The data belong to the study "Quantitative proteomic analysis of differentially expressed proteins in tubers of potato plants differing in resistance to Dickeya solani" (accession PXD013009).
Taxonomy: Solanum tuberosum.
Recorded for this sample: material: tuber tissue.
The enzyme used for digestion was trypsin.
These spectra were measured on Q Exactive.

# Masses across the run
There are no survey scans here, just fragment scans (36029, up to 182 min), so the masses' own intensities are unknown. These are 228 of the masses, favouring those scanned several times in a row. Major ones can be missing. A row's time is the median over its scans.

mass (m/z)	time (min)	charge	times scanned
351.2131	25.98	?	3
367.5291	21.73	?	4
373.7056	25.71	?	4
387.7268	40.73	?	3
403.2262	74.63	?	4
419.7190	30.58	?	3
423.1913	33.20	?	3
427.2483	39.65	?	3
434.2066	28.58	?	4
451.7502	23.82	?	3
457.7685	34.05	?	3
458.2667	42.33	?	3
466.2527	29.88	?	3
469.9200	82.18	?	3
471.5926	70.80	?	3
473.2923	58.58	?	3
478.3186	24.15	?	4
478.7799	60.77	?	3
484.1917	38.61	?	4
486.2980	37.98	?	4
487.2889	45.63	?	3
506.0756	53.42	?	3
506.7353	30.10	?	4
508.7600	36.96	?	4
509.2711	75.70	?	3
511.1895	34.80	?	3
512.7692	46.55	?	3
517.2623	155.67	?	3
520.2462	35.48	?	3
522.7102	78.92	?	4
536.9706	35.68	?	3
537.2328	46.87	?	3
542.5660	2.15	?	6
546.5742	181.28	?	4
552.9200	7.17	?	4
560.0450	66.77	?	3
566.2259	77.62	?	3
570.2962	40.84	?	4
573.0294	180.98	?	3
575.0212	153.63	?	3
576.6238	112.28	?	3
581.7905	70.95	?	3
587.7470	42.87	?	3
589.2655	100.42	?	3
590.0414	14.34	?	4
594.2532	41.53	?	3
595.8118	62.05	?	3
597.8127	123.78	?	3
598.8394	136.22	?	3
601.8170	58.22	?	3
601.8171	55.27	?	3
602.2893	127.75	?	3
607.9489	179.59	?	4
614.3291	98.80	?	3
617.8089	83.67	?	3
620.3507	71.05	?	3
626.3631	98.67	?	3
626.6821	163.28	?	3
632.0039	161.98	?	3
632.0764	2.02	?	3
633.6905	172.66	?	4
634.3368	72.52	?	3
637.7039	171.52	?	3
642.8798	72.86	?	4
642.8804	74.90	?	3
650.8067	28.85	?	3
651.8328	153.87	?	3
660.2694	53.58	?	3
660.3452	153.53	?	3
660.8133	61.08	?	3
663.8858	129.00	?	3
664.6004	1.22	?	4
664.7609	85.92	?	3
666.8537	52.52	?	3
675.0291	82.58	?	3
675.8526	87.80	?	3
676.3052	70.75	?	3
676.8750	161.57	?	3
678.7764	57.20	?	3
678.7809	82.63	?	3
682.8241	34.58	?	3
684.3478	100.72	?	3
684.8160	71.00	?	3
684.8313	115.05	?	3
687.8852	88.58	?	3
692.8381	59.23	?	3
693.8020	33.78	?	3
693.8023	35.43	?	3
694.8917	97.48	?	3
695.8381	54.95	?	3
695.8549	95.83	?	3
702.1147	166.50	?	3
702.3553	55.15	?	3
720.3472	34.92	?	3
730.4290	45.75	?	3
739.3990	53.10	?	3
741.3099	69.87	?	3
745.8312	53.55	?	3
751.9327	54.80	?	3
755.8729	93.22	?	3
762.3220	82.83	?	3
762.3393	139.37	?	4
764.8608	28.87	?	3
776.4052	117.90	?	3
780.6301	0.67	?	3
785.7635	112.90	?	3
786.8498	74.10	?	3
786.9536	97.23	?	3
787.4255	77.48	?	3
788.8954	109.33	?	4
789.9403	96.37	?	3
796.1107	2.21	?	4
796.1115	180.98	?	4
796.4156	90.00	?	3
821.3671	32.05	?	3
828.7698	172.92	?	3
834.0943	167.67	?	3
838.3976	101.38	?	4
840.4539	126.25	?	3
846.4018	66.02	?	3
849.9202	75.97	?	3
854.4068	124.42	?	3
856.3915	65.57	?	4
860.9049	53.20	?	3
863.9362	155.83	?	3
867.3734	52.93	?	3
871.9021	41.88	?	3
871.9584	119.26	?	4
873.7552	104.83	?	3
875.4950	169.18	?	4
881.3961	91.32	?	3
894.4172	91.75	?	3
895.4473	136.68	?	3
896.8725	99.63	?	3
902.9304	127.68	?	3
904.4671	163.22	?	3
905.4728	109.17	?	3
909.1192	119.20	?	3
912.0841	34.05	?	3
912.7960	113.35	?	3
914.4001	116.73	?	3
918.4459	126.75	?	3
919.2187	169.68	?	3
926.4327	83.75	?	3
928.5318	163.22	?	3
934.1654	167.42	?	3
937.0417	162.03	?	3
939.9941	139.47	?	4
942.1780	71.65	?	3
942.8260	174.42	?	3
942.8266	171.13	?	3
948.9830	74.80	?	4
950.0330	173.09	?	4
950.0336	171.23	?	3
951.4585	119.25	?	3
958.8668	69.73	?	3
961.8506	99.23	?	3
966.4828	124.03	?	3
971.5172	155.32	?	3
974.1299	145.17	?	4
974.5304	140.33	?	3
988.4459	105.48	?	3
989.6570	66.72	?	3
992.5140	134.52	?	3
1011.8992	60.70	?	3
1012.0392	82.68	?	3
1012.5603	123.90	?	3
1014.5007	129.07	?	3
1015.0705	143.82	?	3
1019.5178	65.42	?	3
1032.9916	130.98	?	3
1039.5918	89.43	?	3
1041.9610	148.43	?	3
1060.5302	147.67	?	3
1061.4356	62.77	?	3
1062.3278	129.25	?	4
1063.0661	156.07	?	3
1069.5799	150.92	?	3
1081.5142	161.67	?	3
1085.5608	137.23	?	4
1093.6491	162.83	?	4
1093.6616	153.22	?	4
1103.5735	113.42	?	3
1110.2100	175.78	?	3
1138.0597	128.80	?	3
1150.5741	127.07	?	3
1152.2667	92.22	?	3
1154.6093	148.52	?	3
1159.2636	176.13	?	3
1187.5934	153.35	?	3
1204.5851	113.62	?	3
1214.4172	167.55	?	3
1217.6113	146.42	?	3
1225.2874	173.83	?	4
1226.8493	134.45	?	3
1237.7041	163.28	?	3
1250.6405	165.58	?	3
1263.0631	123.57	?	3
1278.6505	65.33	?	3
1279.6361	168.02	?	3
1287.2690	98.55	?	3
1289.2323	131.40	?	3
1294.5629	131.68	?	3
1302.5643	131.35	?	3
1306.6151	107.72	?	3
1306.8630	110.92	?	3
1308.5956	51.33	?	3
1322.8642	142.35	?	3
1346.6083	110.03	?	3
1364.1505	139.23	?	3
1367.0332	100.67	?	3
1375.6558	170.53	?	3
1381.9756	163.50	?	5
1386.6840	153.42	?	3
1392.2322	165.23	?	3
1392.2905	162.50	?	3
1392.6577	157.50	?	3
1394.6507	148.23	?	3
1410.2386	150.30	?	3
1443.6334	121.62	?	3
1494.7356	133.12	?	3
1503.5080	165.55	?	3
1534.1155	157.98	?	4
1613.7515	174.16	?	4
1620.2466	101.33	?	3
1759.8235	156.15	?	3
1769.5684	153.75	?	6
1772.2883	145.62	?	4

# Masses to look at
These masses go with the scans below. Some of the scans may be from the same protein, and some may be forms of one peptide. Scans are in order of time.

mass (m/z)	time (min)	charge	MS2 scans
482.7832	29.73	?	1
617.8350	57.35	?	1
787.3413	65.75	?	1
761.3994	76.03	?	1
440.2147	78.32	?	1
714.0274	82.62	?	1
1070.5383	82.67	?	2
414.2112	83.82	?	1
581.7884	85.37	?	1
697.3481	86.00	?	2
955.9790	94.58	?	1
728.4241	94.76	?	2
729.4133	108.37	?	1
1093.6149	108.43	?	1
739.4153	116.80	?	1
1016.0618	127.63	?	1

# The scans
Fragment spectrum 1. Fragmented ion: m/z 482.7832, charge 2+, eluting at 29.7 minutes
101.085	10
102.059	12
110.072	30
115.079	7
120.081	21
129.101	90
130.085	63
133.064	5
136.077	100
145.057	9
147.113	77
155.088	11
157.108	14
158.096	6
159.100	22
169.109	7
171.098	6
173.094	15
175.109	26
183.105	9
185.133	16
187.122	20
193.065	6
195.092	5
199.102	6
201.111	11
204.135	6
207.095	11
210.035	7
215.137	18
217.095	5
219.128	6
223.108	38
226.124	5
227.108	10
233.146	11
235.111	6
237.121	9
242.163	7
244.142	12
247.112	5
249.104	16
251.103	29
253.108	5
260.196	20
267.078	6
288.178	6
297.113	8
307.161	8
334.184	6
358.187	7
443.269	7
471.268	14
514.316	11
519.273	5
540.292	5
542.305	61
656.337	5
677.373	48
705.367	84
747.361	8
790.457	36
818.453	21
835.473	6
Candidate: SRNIAYLK (prob. 0.99)
Protein: Alpha-glucan water dikinase, chloroplastic (R1, Q9AWA5)
Fragment ions:
  129.101 y1-H2O
  130.085 y1-NH3
  136.077 immonium Y
  147.113 y1
  244.142 b2
  260.196 y2
  358.187 b3
  471.268 b4
  542.305 b5
  677.373 a6
  705.367 b6
  790.457 a7
  818.453 b7

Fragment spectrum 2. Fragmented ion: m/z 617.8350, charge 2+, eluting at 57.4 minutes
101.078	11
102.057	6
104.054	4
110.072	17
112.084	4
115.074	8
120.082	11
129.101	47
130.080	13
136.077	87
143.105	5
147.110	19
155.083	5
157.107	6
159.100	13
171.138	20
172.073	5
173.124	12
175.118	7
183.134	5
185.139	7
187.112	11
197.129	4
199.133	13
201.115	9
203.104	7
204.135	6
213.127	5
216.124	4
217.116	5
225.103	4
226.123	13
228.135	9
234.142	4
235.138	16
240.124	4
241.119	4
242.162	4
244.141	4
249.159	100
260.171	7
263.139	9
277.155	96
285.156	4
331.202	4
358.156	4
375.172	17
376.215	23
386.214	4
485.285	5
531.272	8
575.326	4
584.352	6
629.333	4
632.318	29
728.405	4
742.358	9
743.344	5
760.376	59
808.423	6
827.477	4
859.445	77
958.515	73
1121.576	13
Candidate: IYVVQTRPQM (prob. 0.99)
Protein: Alpha-glucan water dikinase, chloroplastic (R1, Q9AWA5)
Fragment ions:
  104.054 immonium M
  136.077 immonium Y
  228.135 int. VQ
  249.159 a2
  263.139 int. YV
  277.155 b2
  375.172 y3
  386.214 int. QTR
  485.285 int. VQTR
  531.272 y4
  632.318 y5
  743.344 y6-NH3
  760.376 y6
  859.445 y7
  958.515 y8
  1121.576 y9

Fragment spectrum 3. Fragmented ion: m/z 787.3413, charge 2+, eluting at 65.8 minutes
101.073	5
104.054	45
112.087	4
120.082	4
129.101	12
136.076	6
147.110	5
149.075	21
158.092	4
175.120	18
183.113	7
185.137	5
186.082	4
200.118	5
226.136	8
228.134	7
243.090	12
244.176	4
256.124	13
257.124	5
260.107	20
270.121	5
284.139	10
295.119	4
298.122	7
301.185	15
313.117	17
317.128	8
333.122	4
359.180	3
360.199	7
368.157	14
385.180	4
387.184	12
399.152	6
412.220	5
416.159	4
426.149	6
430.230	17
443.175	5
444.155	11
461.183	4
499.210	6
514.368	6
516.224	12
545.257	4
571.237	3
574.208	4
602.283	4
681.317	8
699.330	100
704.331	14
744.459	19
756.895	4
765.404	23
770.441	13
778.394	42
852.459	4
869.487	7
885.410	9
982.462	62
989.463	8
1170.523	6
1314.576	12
Candidate: MQGSGMPWPGDEGPK (prob. 0.99)
Protein: Alpha-glucan water dikinase, chloroplastic (R1, Q9AWA5)
Fragment ions:
  104.054 immonium M
  129.101 y1-H2O
  147.110 y1
  260.107 b2
  284.139 int. PW
  301.185 y3
  317.128 b3
  333.122 int. GSGM
  399.152 int. PGDE
  412.220 y4-H2O
  430.230 y4
  443.175 b5-H2O
  444.155 b5-NH3
  461.183 b5
  545.257 y5
  574.208 b6-H2O
  602.283 y6
  681.317 y7-H2O
  699.330 y7
  885.410 y8
  982.462 y9
  1170.523 y11
  1314.576 y13

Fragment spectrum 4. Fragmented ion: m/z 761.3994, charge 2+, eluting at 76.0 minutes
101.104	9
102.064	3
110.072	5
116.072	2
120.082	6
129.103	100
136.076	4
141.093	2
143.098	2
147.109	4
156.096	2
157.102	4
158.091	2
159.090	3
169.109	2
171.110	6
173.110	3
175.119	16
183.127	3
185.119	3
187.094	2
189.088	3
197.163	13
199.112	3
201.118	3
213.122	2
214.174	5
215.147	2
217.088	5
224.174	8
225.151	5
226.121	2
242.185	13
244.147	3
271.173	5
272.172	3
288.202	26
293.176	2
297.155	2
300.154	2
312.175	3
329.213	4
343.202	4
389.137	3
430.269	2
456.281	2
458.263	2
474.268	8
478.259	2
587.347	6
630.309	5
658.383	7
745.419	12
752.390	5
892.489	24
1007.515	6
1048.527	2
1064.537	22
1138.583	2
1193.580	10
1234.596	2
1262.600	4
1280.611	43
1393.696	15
Candidate: KLSEGDFSALGEIR (prob. 0.99)
Protein: Alpha-glucan water dikinase, chloroplastic (R1, Q9AWA5)
Fragment ions:
  120.082 immonium F
  158.091 y1-NH3
  175.119 y1
  224.174 b2-H2O
  242.185 b2
  271.173 y2-NH3
  288.202 y2
  300.154 int. LGE
  430.269 a4
  458.263 b4
  474.268 y4
  587.347 y5
  630.309 b6
  658.383 y6
  745.419 y7
  752.390 p-H2O 2+
  892.489 y8
  1007.515 y9
  1048.527 b10
  1064.537 y10
  1193.580 y11
  1234.596 b12
  1262.600 y12-H2O
  1280.611 y12
  1393.696 y13

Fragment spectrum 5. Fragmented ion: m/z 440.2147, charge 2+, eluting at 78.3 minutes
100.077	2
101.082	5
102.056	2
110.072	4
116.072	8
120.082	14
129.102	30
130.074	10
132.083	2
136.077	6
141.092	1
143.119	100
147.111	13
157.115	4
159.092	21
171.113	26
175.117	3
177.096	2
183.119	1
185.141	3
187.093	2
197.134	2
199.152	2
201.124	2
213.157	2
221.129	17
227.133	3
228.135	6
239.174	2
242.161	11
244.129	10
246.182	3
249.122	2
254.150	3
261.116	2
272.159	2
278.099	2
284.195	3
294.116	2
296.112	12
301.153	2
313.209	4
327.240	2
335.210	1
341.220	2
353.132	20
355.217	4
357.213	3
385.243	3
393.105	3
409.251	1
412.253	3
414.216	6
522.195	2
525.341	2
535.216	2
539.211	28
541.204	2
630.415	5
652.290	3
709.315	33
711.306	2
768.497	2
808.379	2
Candidate: AVGIWGC[Methylthio]K (prob. 0.99)
Protein: 60S ribosomal protein L37a (KY290_005083, A0ABQ7WD45)
Fragment ions:
  129.102 y1-H2O
  143.119 a2
  147.111 y1
  159.092 immonium W
  171.113 b2
  228.135 b3
  278.099 y2-H2O
  296.112 y2
  341.220 b4
  353.132 y3
  393.105 int. WGC[Methylthio]
  414.216 int. GIWG
  539.211 y4
  652.290 y5
  709.315 y6
  808.379 y7

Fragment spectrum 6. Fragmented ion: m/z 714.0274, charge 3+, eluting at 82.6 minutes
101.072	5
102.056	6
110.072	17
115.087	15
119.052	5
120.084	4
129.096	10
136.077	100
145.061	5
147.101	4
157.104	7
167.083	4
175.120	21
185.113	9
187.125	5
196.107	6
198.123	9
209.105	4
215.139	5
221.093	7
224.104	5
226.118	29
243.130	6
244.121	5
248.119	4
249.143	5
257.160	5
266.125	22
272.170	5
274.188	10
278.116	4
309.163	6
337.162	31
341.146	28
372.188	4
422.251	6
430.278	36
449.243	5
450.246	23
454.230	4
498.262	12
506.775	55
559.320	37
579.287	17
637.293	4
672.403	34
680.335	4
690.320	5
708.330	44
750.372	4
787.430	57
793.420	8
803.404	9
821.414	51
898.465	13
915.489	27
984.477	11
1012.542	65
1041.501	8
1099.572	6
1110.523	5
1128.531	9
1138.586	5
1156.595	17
Candidate: AGHAIEELYGSPQDIEGVVR (prob. 0.99)
Protein: Alpha-glucan water dikinase, chloroplastic (R1, Q9AWA5)
Fragment ions:
  101.072 a2
  102.056 immonium E
  110.072 immonium H
  136.077 immonium Y
  145.061 int. GS
  175.120 y1
  198.123 int. PQ-CO
  209.105 int. HA
  221.093 int. YG
  226.118 int. PQ
  257.160 y2-NH3
  266.125 b3
  274.188 y2
  337.162 b4
  341.146 int. PQD
  422.251 a5
  430.278 y4
  449.243 y8-H2O 2+
  450.246 b5
  454.230 int. PQDI
  498.262 y9-NH3 2+
  506.775 y9 2+
  559.320 y5
  579.287 b6
  672.403 y6
  680.335 a7
  690.320 b7-H2O
  708.330 b7
  787.430 y7
  793.420 a8
  803.404 b8-H2O
  821.414 b8
  898.465 y8-NH3
  915.489 y8
  984.477 b9
  1012.542 y9
  1041.501 b10
  1099.572 y10
  1110.523 b11-H2O
  1128.531 b11
  1138.586 y11-H2O
  1156.595 y11

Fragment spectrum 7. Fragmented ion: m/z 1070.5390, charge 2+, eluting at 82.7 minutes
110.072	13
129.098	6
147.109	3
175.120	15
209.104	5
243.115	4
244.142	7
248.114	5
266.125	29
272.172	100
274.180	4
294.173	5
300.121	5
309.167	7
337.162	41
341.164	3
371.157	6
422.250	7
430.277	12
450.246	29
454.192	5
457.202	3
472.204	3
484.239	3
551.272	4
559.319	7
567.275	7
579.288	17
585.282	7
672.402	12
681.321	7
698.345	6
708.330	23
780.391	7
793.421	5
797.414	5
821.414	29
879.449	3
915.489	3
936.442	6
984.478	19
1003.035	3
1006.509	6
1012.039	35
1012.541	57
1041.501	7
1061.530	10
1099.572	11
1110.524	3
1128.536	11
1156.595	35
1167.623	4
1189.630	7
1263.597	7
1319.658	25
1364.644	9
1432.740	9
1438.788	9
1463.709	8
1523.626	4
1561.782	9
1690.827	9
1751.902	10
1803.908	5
The same neutral mass as scan 6, in a different charge state and at about the same time. The peaks in common include scan 6's y1, y4, y5, y6, y8, y9, y10 and y11.
Candidate: AGHAIEELYGSPQDIEGVVR (prob. 0.99)
Protein: Alpha-glucan water dikinase, chloroplastic (R1, Q9AWA5)
Fragment ions:
  110.072 immonium H
  175.120 y1
  209.104 int. HA
  248.114 b3-H2O
  266.125 b3
  309.167 a4
  337.162 b4
  422.250 a5
  430.277 y4
  450.246 b5
  559.319 y5
  579.288 b6
  672.402 y6
  708.330 b7
  793.421 a8
  821.414 b8
  915.489 y8
  984.478 b9
  1006.509 y18 2+
  1012.541 y9
  1041.501 b10
  1061.530 p-H2O 2+
  1099.572 y10
  1110.524 b11-H2O
  1128.536 b11
  1156.595 y11
  1319.658 y12
  1432.740 y13
  1561.782 y14
  1690.827 y15
  1803.908 y16

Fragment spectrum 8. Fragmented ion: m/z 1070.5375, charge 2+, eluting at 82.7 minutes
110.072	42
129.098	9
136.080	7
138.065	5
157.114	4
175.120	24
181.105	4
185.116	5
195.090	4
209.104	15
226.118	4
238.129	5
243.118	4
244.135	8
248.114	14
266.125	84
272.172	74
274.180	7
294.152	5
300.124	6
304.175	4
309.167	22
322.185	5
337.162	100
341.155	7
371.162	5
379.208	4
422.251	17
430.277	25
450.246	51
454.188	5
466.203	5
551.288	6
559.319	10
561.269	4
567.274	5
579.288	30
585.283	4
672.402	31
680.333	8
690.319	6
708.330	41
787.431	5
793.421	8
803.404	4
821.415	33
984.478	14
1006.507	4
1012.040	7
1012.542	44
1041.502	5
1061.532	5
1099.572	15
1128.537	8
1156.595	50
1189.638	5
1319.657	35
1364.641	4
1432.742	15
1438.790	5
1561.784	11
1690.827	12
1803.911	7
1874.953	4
Same neutral mass as scan 6, at another charge and at about the same time. Shared peaks include that scan's y1, y4, y5, y6, y7, y9, y10 and y11.
Candidate: AGHAIEELYGSPQDIEGVVR (prob. 0.99)
Protein: Alpha-glucan water dikinase, chloroplastic (R1, Q9AWA5)
Fragment ions:
  110.072 immonium H
  175.120 y1
  195.090 int. GH
  209.104 int. HA
  226.118 int. PQ
  238.129 a3
  248.114 b3-H2O
  266.125 b3
  309.167 a4
  322.185 int. HAI
  337.162 b4
  379.208 int. GHAI
  422.251 a5
  430.277 y4
  450.246 b5
  559.319 y5
  579.288 b6
  672.402 y6
  680.333 a7
  690.319 b7-H2O
  708.330 b7
  787.431 y7
  793.421 a8
  803.404 b8-H2O
  821.415 b8
  984.478 b9
  1006.507 y18 2+
  1012.542 y9
  1041.502 b10
  1061.532 p-H2O 2+
  1099.572 y10
  1128.537 b11
  1156.595 y11
  1319.657 y12
  1432.742 y13
  1561.784 y14
  1690.827 y15
  1803.911 y16
  1874.953 y17

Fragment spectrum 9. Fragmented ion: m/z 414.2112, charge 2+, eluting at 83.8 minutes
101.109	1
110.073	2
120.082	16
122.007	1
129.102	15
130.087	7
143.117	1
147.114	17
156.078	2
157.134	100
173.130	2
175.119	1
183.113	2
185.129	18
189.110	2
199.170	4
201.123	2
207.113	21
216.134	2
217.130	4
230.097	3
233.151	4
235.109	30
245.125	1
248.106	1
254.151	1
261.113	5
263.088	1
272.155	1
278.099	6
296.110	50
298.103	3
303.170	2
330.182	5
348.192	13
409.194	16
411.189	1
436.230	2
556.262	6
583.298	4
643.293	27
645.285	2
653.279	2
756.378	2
Candidate: ALSFIC[Methylthio]K (prob. 0.99)
Protein: Alpha-glucan water dikinase, chloroplastic (R1, Q9AWA5)
Fragment ions:
  101.109 immonium K
  120.082 immonium F
  129.102 y1-H2O
  130.087 y1-NH3
  147.114 y1
  157.134 a2
  173.130 int. LS-CO
  183.113 int. LS-H2O
  185.129 b2
  201.123 int. LS
  207.113 int. SF-CO
  235.109 int. SF
  254.151 b3-H2O
  263.088 int. IC[Methylthio]
  278.099 y2-H2O
  296.110 y2
  330.182 int. LSF-H2O
  348.192 int. LSF
  409.194 y3
  556.262 y4
  643.293 y5
  756.378 y6

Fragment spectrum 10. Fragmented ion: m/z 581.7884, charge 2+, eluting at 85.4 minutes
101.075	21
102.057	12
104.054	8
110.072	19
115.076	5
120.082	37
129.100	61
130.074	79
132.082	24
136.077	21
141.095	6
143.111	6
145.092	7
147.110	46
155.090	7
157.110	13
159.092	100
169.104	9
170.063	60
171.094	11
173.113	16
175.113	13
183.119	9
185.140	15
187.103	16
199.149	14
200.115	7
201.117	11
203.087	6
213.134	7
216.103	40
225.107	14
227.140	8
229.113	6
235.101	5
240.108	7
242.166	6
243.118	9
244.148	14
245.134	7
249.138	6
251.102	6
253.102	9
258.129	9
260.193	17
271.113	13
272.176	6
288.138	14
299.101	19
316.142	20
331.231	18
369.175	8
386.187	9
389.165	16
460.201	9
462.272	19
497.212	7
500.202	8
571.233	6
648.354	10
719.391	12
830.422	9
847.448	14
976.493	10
Candidate: WEQAWMAIK (prob. 0.99)
Protein: Alpha-glucan water dikinase, chloroplastic (R1, Q9AWA5)
Fragment ions:
  104.054 immonium M
  129.100 y1-H2O
  147.110 y1
  159.092 immonium W
  260.193 y2
  288.138 a2
  331.231 y3
  389.165 int. AWM
  460.201 int. AWMA
  462.272 y4
  497.212 b4-H2O
  648.354 y5
  719.391 y6
  830.422 y7-NH3
  847.448 y7
  976.493 y8

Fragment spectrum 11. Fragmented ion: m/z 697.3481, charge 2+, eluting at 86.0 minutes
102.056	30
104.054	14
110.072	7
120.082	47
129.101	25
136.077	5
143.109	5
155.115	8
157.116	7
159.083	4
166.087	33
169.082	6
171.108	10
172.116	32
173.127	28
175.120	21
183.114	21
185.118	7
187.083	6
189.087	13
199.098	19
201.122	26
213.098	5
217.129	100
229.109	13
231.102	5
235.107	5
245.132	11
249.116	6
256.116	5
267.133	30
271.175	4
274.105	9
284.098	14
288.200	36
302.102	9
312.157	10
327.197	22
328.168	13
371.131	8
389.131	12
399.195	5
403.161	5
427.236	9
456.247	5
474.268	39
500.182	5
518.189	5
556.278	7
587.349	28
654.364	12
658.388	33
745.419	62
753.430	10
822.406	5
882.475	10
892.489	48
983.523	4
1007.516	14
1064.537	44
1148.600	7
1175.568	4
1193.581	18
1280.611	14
Relative to scan 4, this peptide measures about 128.10 Da lighter. The peaks in common include scan 4's y5, y6, y7, y8, y9, y10, y11 and y12.
Candidate: LSEGDFSALGEIR (prob. 0.99)
Protein: Alpha-glucan water dikinase, chloroplastic (R1, Q9AWA5)
Fragment ions:
  102.056 immonium E
  120.082 immonium F
  173.127 a2
  175.120 y1
  183.114 b2-H2O
  201.122 b2
  235.107 int. FS
  271.175 y2-NH3
  274.105 int. SEG
  288.200 y2
  312.157 b3-H2O
  389.131 int. SEGD
  474.268 y4
  587.349 y5
  658.388 y6
  745.419 y7
  892.489 y8
  1007.516 y9
  1064.537 y10
  1175.568 y11-H2O
  1193.581 y11
  1280.611 y12

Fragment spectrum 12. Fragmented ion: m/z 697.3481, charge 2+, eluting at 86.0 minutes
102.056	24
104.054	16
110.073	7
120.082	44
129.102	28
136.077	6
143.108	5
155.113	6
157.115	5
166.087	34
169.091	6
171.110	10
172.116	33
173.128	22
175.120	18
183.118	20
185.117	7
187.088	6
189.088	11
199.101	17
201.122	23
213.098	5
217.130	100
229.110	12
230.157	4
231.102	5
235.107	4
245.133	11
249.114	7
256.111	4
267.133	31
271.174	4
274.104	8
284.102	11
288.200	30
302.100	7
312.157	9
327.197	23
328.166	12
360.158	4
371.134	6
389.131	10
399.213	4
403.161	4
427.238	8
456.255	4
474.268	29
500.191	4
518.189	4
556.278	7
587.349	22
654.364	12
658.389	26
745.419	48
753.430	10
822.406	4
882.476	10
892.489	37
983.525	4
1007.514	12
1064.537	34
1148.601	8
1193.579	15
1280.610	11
The same precursor as scan 11 and at about the same time. Recurring here: that scan's y5, y6, y7, y8, y9, y10, y11 and y12.
Candidate: LSEGDFSALGEIR (prob. 0.99)
Protein: Alpha-glucan water dikinase, chloroplastic (R1, Q9AWA5)
Fragment ions:
  102.056 immonium E
  120.082 immonium F
  173.128 a2
  175.120 y1
  201.122 b2
  271.174 y2-NH3
  274.104 int. SEG
  288.200 y2
  302.100 int. EGD
  312.157 b3-H2O
  389.131 int. SEGD
  456.255 y4-H2O
  474.268 y4
  587.349 y5
  658.389 y6
  745.419 y7
  892.489 y8
  1007.514 y9
  1064.537 y10
  1193.579 y11
  1280.610 y12

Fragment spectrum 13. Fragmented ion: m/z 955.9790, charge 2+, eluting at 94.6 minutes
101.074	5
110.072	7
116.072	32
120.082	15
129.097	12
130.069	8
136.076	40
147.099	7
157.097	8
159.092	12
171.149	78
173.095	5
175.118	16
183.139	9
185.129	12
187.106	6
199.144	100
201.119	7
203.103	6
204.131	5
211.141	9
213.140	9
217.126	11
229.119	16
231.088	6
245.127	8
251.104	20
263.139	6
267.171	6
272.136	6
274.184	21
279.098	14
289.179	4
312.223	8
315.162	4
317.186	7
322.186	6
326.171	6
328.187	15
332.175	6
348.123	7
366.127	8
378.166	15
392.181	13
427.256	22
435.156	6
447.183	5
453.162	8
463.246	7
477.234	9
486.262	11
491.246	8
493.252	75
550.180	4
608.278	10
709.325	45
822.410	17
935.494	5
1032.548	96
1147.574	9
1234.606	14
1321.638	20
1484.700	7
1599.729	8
Candidate: VVIDYSSDPLITDGNFR (prob. 0.99)
Protein: Alpha-glucan water dikinase, chloroplastic (R1, Q9AWA5)
Fragment ions:
  120.082 immonium F
  136.076 immonium Y
  171.149 a2
  175.118 y1
  199.144 b2
  229.119 int. ID
  251.104 int. YS
  279.098 int. DY
  322.186 y2
  326.171 int. DPL
  328.187 int. VID
  366.127 int. DYS
  392.181 int. IDY
  427.256 b4
  453.162 int. DYSS
  491.246 int. VIDY
  493.252 y4
  608.278 y5
  709.325 y6
  822.410 y7
  935.494 y8
  1032.548 y9
  1147.574 y10
  1234.606 y11
  1321.638 y12
  1484.700 y13
  1599.729 y14

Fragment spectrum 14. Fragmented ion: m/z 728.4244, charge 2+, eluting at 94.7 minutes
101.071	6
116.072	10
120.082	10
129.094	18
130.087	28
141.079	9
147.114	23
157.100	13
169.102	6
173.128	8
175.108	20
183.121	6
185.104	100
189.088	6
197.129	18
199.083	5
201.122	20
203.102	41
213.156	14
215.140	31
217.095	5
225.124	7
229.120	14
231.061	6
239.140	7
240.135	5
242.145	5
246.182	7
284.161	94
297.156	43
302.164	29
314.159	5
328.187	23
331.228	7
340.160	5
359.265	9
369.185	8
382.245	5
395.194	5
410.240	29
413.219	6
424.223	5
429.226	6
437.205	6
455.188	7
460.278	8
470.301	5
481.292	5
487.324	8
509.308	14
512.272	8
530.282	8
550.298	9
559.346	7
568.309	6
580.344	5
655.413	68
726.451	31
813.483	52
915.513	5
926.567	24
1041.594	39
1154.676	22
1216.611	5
Candidate: TTVLDLSAPAQLVK (prob. 0.99)
Protein: Alpha-glucan water dikinase, chloroplastic (R1, Q9AWA5)
Fragment ions:
  101.071 immonium Q
  130.087 y1-NH3
  147.114 y1
  173.128 int. TV-CO
  175.108 a2
  201.122 int. TV
  203.102 b2
  229.120 int. LD
  240.135 int. APA
  246.182 y2
  284.161 b3-H2O
  297.156 int. PAQ
  328.187 int. VLD
  359.265 y3
  410.240 int. PAQL
  470.301 y4-NH3
  487.324 y4
  509.308 int. PAQLV
  512.272 b5-H2O
  530.282 b5
  655.413 y6
  726.451 y7
  813.483 y8
  926.567 y9
  1041.594 y10
  1154.676 y11

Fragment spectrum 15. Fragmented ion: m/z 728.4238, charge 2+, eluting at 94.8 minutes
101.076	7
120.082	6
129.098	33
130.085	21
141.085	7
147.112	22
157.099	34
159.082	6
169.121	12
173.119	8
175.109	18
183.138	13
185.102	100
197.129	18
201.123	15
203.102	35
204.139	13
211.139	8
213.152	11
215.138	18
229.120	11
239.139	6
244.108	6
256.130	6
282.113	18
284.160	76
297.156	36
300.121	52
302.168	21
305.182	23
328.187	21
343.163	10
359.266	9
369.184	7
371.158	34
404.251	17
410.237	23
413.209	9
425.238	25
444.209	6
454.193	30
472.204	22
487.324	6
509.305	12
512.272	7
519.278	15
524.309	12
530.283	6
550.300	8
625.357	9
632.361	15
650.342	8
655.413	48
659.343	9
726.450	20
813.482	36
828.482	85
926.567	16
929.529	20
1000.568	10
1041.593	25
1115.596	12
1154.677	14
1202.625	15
Same precursor as scan 14 and at about the same time. Recurring here: scan 14's y3, y4, y6, y7, y8, y9, y10 and y11.
Candidate: TTVLDLSAPAQLVK (prob. 0.99)
Protein: Alpha-glucan water dikinase, chloroplastic (R1, Q9AWA5)
Fragment ions:
  130.085 y1-NH3
  147.112 y1
  175.109 a2
  203.102 b2
  256.130 int. SAP
  284.160 b3-H2O
  297.156 int. PAQ
  302.168 b3
  328.187 int. VLD
  359.266 y3
  410.237 int. PAQL
  487.324 y4
  509.305 int. PAQLV
  512.272 b5-H2O
  530.283 b5
  625.357 b6-H2O
  655.413 y6
  726.450 y7
  813.482 y8
  926.567 y9
  1041.593 y10
  1154.677 y11

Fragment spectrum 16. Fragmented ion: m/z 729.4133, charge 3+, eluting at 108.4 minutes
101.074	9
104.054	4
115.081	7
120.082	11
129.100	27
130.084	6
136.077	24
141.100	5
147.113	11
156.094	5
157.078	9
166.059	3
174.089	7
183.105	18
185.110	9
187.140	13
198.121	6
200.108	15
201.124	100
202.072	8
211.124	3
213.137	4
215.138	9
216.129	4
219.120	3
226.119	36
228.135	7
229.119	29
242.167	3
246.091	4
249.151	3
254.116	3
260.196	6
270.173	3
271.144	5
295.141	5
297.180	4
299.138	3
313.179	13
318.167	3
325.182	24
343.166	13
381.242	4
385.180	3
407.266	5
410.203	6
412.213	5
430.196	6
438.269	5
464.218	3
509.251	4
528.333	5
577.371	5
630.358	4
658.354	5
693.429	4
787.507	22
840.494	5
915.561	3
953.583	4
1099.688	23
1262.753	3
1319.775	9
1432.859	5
Candidate: DLNSPQVLGYPSKPIGLFIK (prob. 0.99)
Protein: Alpha-glucan water dikinase, chloroplastic (R1, Q9AWA5)
Fragment ions:
  120.082 immonium F
  136.077 immonium Y
  147.113 y1
  201.124 a2
  226.119 int. PQ
  228.135 int. LN
  229.119 b2
  260.196 y2
  299.138 int. NSP
  343.166 b3
  407.266 y3
  430.196 b4
  438.269 int. PQVL
  577.371 y5
  658.354 int. PQVLGY
  787.507 y7
  1099.688 y10
  1262.753 y11
  1319.775 y12
  1432.859 y13

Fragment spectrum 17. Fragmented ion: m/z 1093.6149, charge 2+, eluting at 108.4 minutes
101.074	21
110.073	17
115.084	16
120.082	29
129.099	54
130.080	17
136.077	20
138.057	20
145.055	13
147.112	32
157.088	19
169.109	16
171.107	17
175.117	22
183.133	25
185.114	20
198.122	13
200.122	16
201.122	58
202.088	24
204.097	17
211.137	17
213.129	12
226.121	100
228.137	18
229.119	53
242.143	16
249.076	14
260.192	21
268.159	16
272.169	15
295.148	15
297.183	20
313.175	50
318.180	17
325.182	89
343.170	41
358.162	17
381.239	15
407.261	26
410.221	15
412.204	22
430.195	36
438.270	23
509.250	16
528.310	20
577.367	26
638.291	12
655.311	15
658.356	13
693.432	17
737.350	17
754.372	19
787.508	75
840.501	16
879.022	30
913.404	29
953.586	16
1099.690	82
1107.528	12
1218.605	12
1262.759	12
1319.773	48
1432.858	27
The same neutral mass as scan 16, at another charge and at about the same time. Recurring here: that scan's y2, y3, y5, y7, y10, y11, y12 and y13.
Candidate: DLNSPQVLGYPSKPIGLFIK (prob. 0.99)
Protein: Alpha-glucan water dikinase, chloroplastic (R1, Q9AWA5)
Fragment ions:
  120.082 immonium F
  136.077 immonium Y
  147.112 y1
  201.122 a2
  229.119 b2
  260.192 y2
  318.180 int. GLF
  407.261 y3
  430.195 b4
  438.270 int. PQVL
  577.367 y5
  638.291 b6-NH3
  655.311 b6
  658.356 int. PQVLGY
  737.350 b7-NH3
  754.372 b7
  787.508 y7
  879.022 y16 2+
  1099.690 y10
  1262.759 y11
  1319.773 y12
  1432.858 y13

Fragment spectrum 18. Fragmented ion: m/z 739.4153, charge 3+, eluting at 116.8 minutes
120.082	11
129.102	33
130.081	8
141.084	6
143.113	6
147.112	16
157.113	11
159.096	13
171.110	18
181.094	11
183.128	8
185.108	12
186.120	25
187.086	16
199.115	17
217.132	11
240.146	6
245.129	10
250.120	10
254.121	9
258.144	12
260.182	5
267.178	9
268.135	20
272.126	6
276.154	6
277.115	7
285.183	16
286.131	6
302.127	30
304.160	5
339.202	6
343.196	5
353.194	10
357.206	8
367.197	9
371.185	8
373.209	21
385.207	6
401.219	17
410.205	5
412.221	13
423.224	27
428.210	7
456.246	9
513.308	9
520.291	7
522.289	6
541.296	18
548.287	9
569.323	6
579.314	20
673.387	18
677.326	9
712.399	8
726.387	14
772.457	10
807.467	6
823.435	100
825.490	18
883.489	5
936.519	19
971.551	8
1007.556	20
Candidate: GKVPSSVGIPTSVALPFGVFEK (prob. 0.99)
Protein: Alpha-glucan water dikinase, chloroplastic (R1, Q9AWA5)
Fragment ions:
  120.082 immonium F
  129.102 y1-H2O
  147.112 y1
  258.144 y2-H2O
  267.178 b3-H2O
  272.126 int. PSS
  276.154 y2
  385.207 int. PTSV
  401.219 int. PFGV
  412.221 y7 2+
  423.224 y3
  456.246 int. PTSVA
  522.289 y4
  541.296 int. PSSVGI
  548.287 int. PFGVF
  579.314 y5
  677.326 int. PFGVFE
  712.399 b8
  726.387 y6
  807.467 b9-H2O
  823.435 y7
  825.490 b9
  936.519 y8
  1007.556 y9

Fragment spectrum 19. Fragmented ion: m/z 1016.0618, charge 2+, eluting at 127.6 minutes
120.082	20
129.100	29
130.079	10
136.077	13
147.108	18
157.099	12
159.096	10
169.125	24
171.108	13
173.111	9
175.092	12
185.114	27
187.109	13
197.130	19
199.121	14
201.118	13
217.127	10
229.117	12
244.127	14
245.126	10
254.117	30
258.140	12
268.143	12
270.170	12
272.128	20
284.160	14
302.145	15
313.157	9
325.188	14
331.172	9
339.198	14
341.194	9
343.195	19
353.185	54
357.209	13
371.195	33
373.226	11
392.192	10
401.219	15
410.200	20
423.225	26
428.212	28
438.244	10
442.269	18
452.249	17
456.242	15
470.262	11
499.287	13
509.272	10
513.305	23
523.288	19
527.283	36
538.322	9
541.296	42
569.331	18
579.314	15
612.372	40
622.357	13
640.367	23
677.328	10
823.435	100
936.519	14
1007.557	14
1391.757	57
Relative to scan 18, this peptide measures about 185.12 Da lighter. Recurring here: that scan's y3, y5, y7, y8 and y9. Moved by the same mass: that scan's b8 to 527.283 (b6 here), b9 to 640.367 (b7 here).
Candidate: VPSSVGIPTSVALPFGVFEK (prob. 0.99)
Protein: Alpha-glucan water dikinase, chloroplastic (R1, Q9AWA5)
Fragment ions:
  120.082 immonium F
  197.130 b2
  244.127 int. SVG
  284.160 b3
  343.195 a4
  353.185 b4-H2O
  371.195 b4
  401.219 int. PFGV
  423.225 y3
  428.212 int. PSSVG
  442.269 a5
  452.249 b5-H2O
  456.242 int. PTSVA
  470.262 b5
  499.287 a6
  509.272 b6-H2O
  527.283 b6
  541.296 int. PSSVGI
  569.331 int. PTSVAL
  579.314 y5
  612.372 a7
  622.357 b7-H2O
  640.367 b7
  677.328 int. PFGVFE
  823.435 y7
  936.519 y8
  1007.557 y9
  1391.757 y13

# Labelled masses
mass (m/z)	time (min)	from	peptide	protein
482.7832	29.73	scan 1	SRNIAYLK	R1
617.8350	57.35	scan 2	IYVVQTRPQM	R1
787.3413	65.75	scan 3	MQGSGMPWPGDEGPK	R1
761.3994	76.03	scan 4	KLSEGDFSALGEIR	R1
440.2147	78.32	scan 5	AVGIWGC[Methylthio]K	60S ribosomal protein L37a (A0ABQ7WD45)
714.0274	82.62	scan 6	AGHAIEELYGSPQDIEGVVR	R1
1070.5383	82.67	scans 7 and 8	AGHAIEELYGSPQDIEGVVR	R1
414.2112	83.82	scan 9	ALSFIC[Methylthio]K	R1
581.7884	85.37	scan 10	WEQAWMAIK	R1
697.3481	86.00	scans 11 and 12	LSEGDFSALGEIR	R1
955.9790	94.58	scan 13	VVIDYSSDPLITDGNFR	R1
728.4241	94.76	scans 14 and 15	TTVLDLSAPAQLVK	R1
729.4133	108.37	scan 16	DLNSPQVLGYPSKPIGLFIK	R1
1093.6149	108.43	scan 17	DLNSPQVLGYPSKPIGLFIK	R1
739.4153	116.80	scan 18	GKVPSSVGIPTSVALPFGVFEK	R1
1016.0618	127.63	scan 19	VPSSVGIPTSVALPFGVFEK	R1

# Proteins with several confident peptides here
- Scans 1, 2, 3, 4, 6, 7, 8, 9, 10, 11, 12, 13, 14, 15, 16, 17, 18 and 19: 13 peptides of Alpha-glucan water dikinase, chloroplastic (R1, Q9AWA5). These scans cover residues 1162-1191, 1211-1238, 1244-1258, 1260-1268, 1344-1350, 1353-1372, 1406-1422, 1432-1451 and 1455-1464 of its 1464 residues.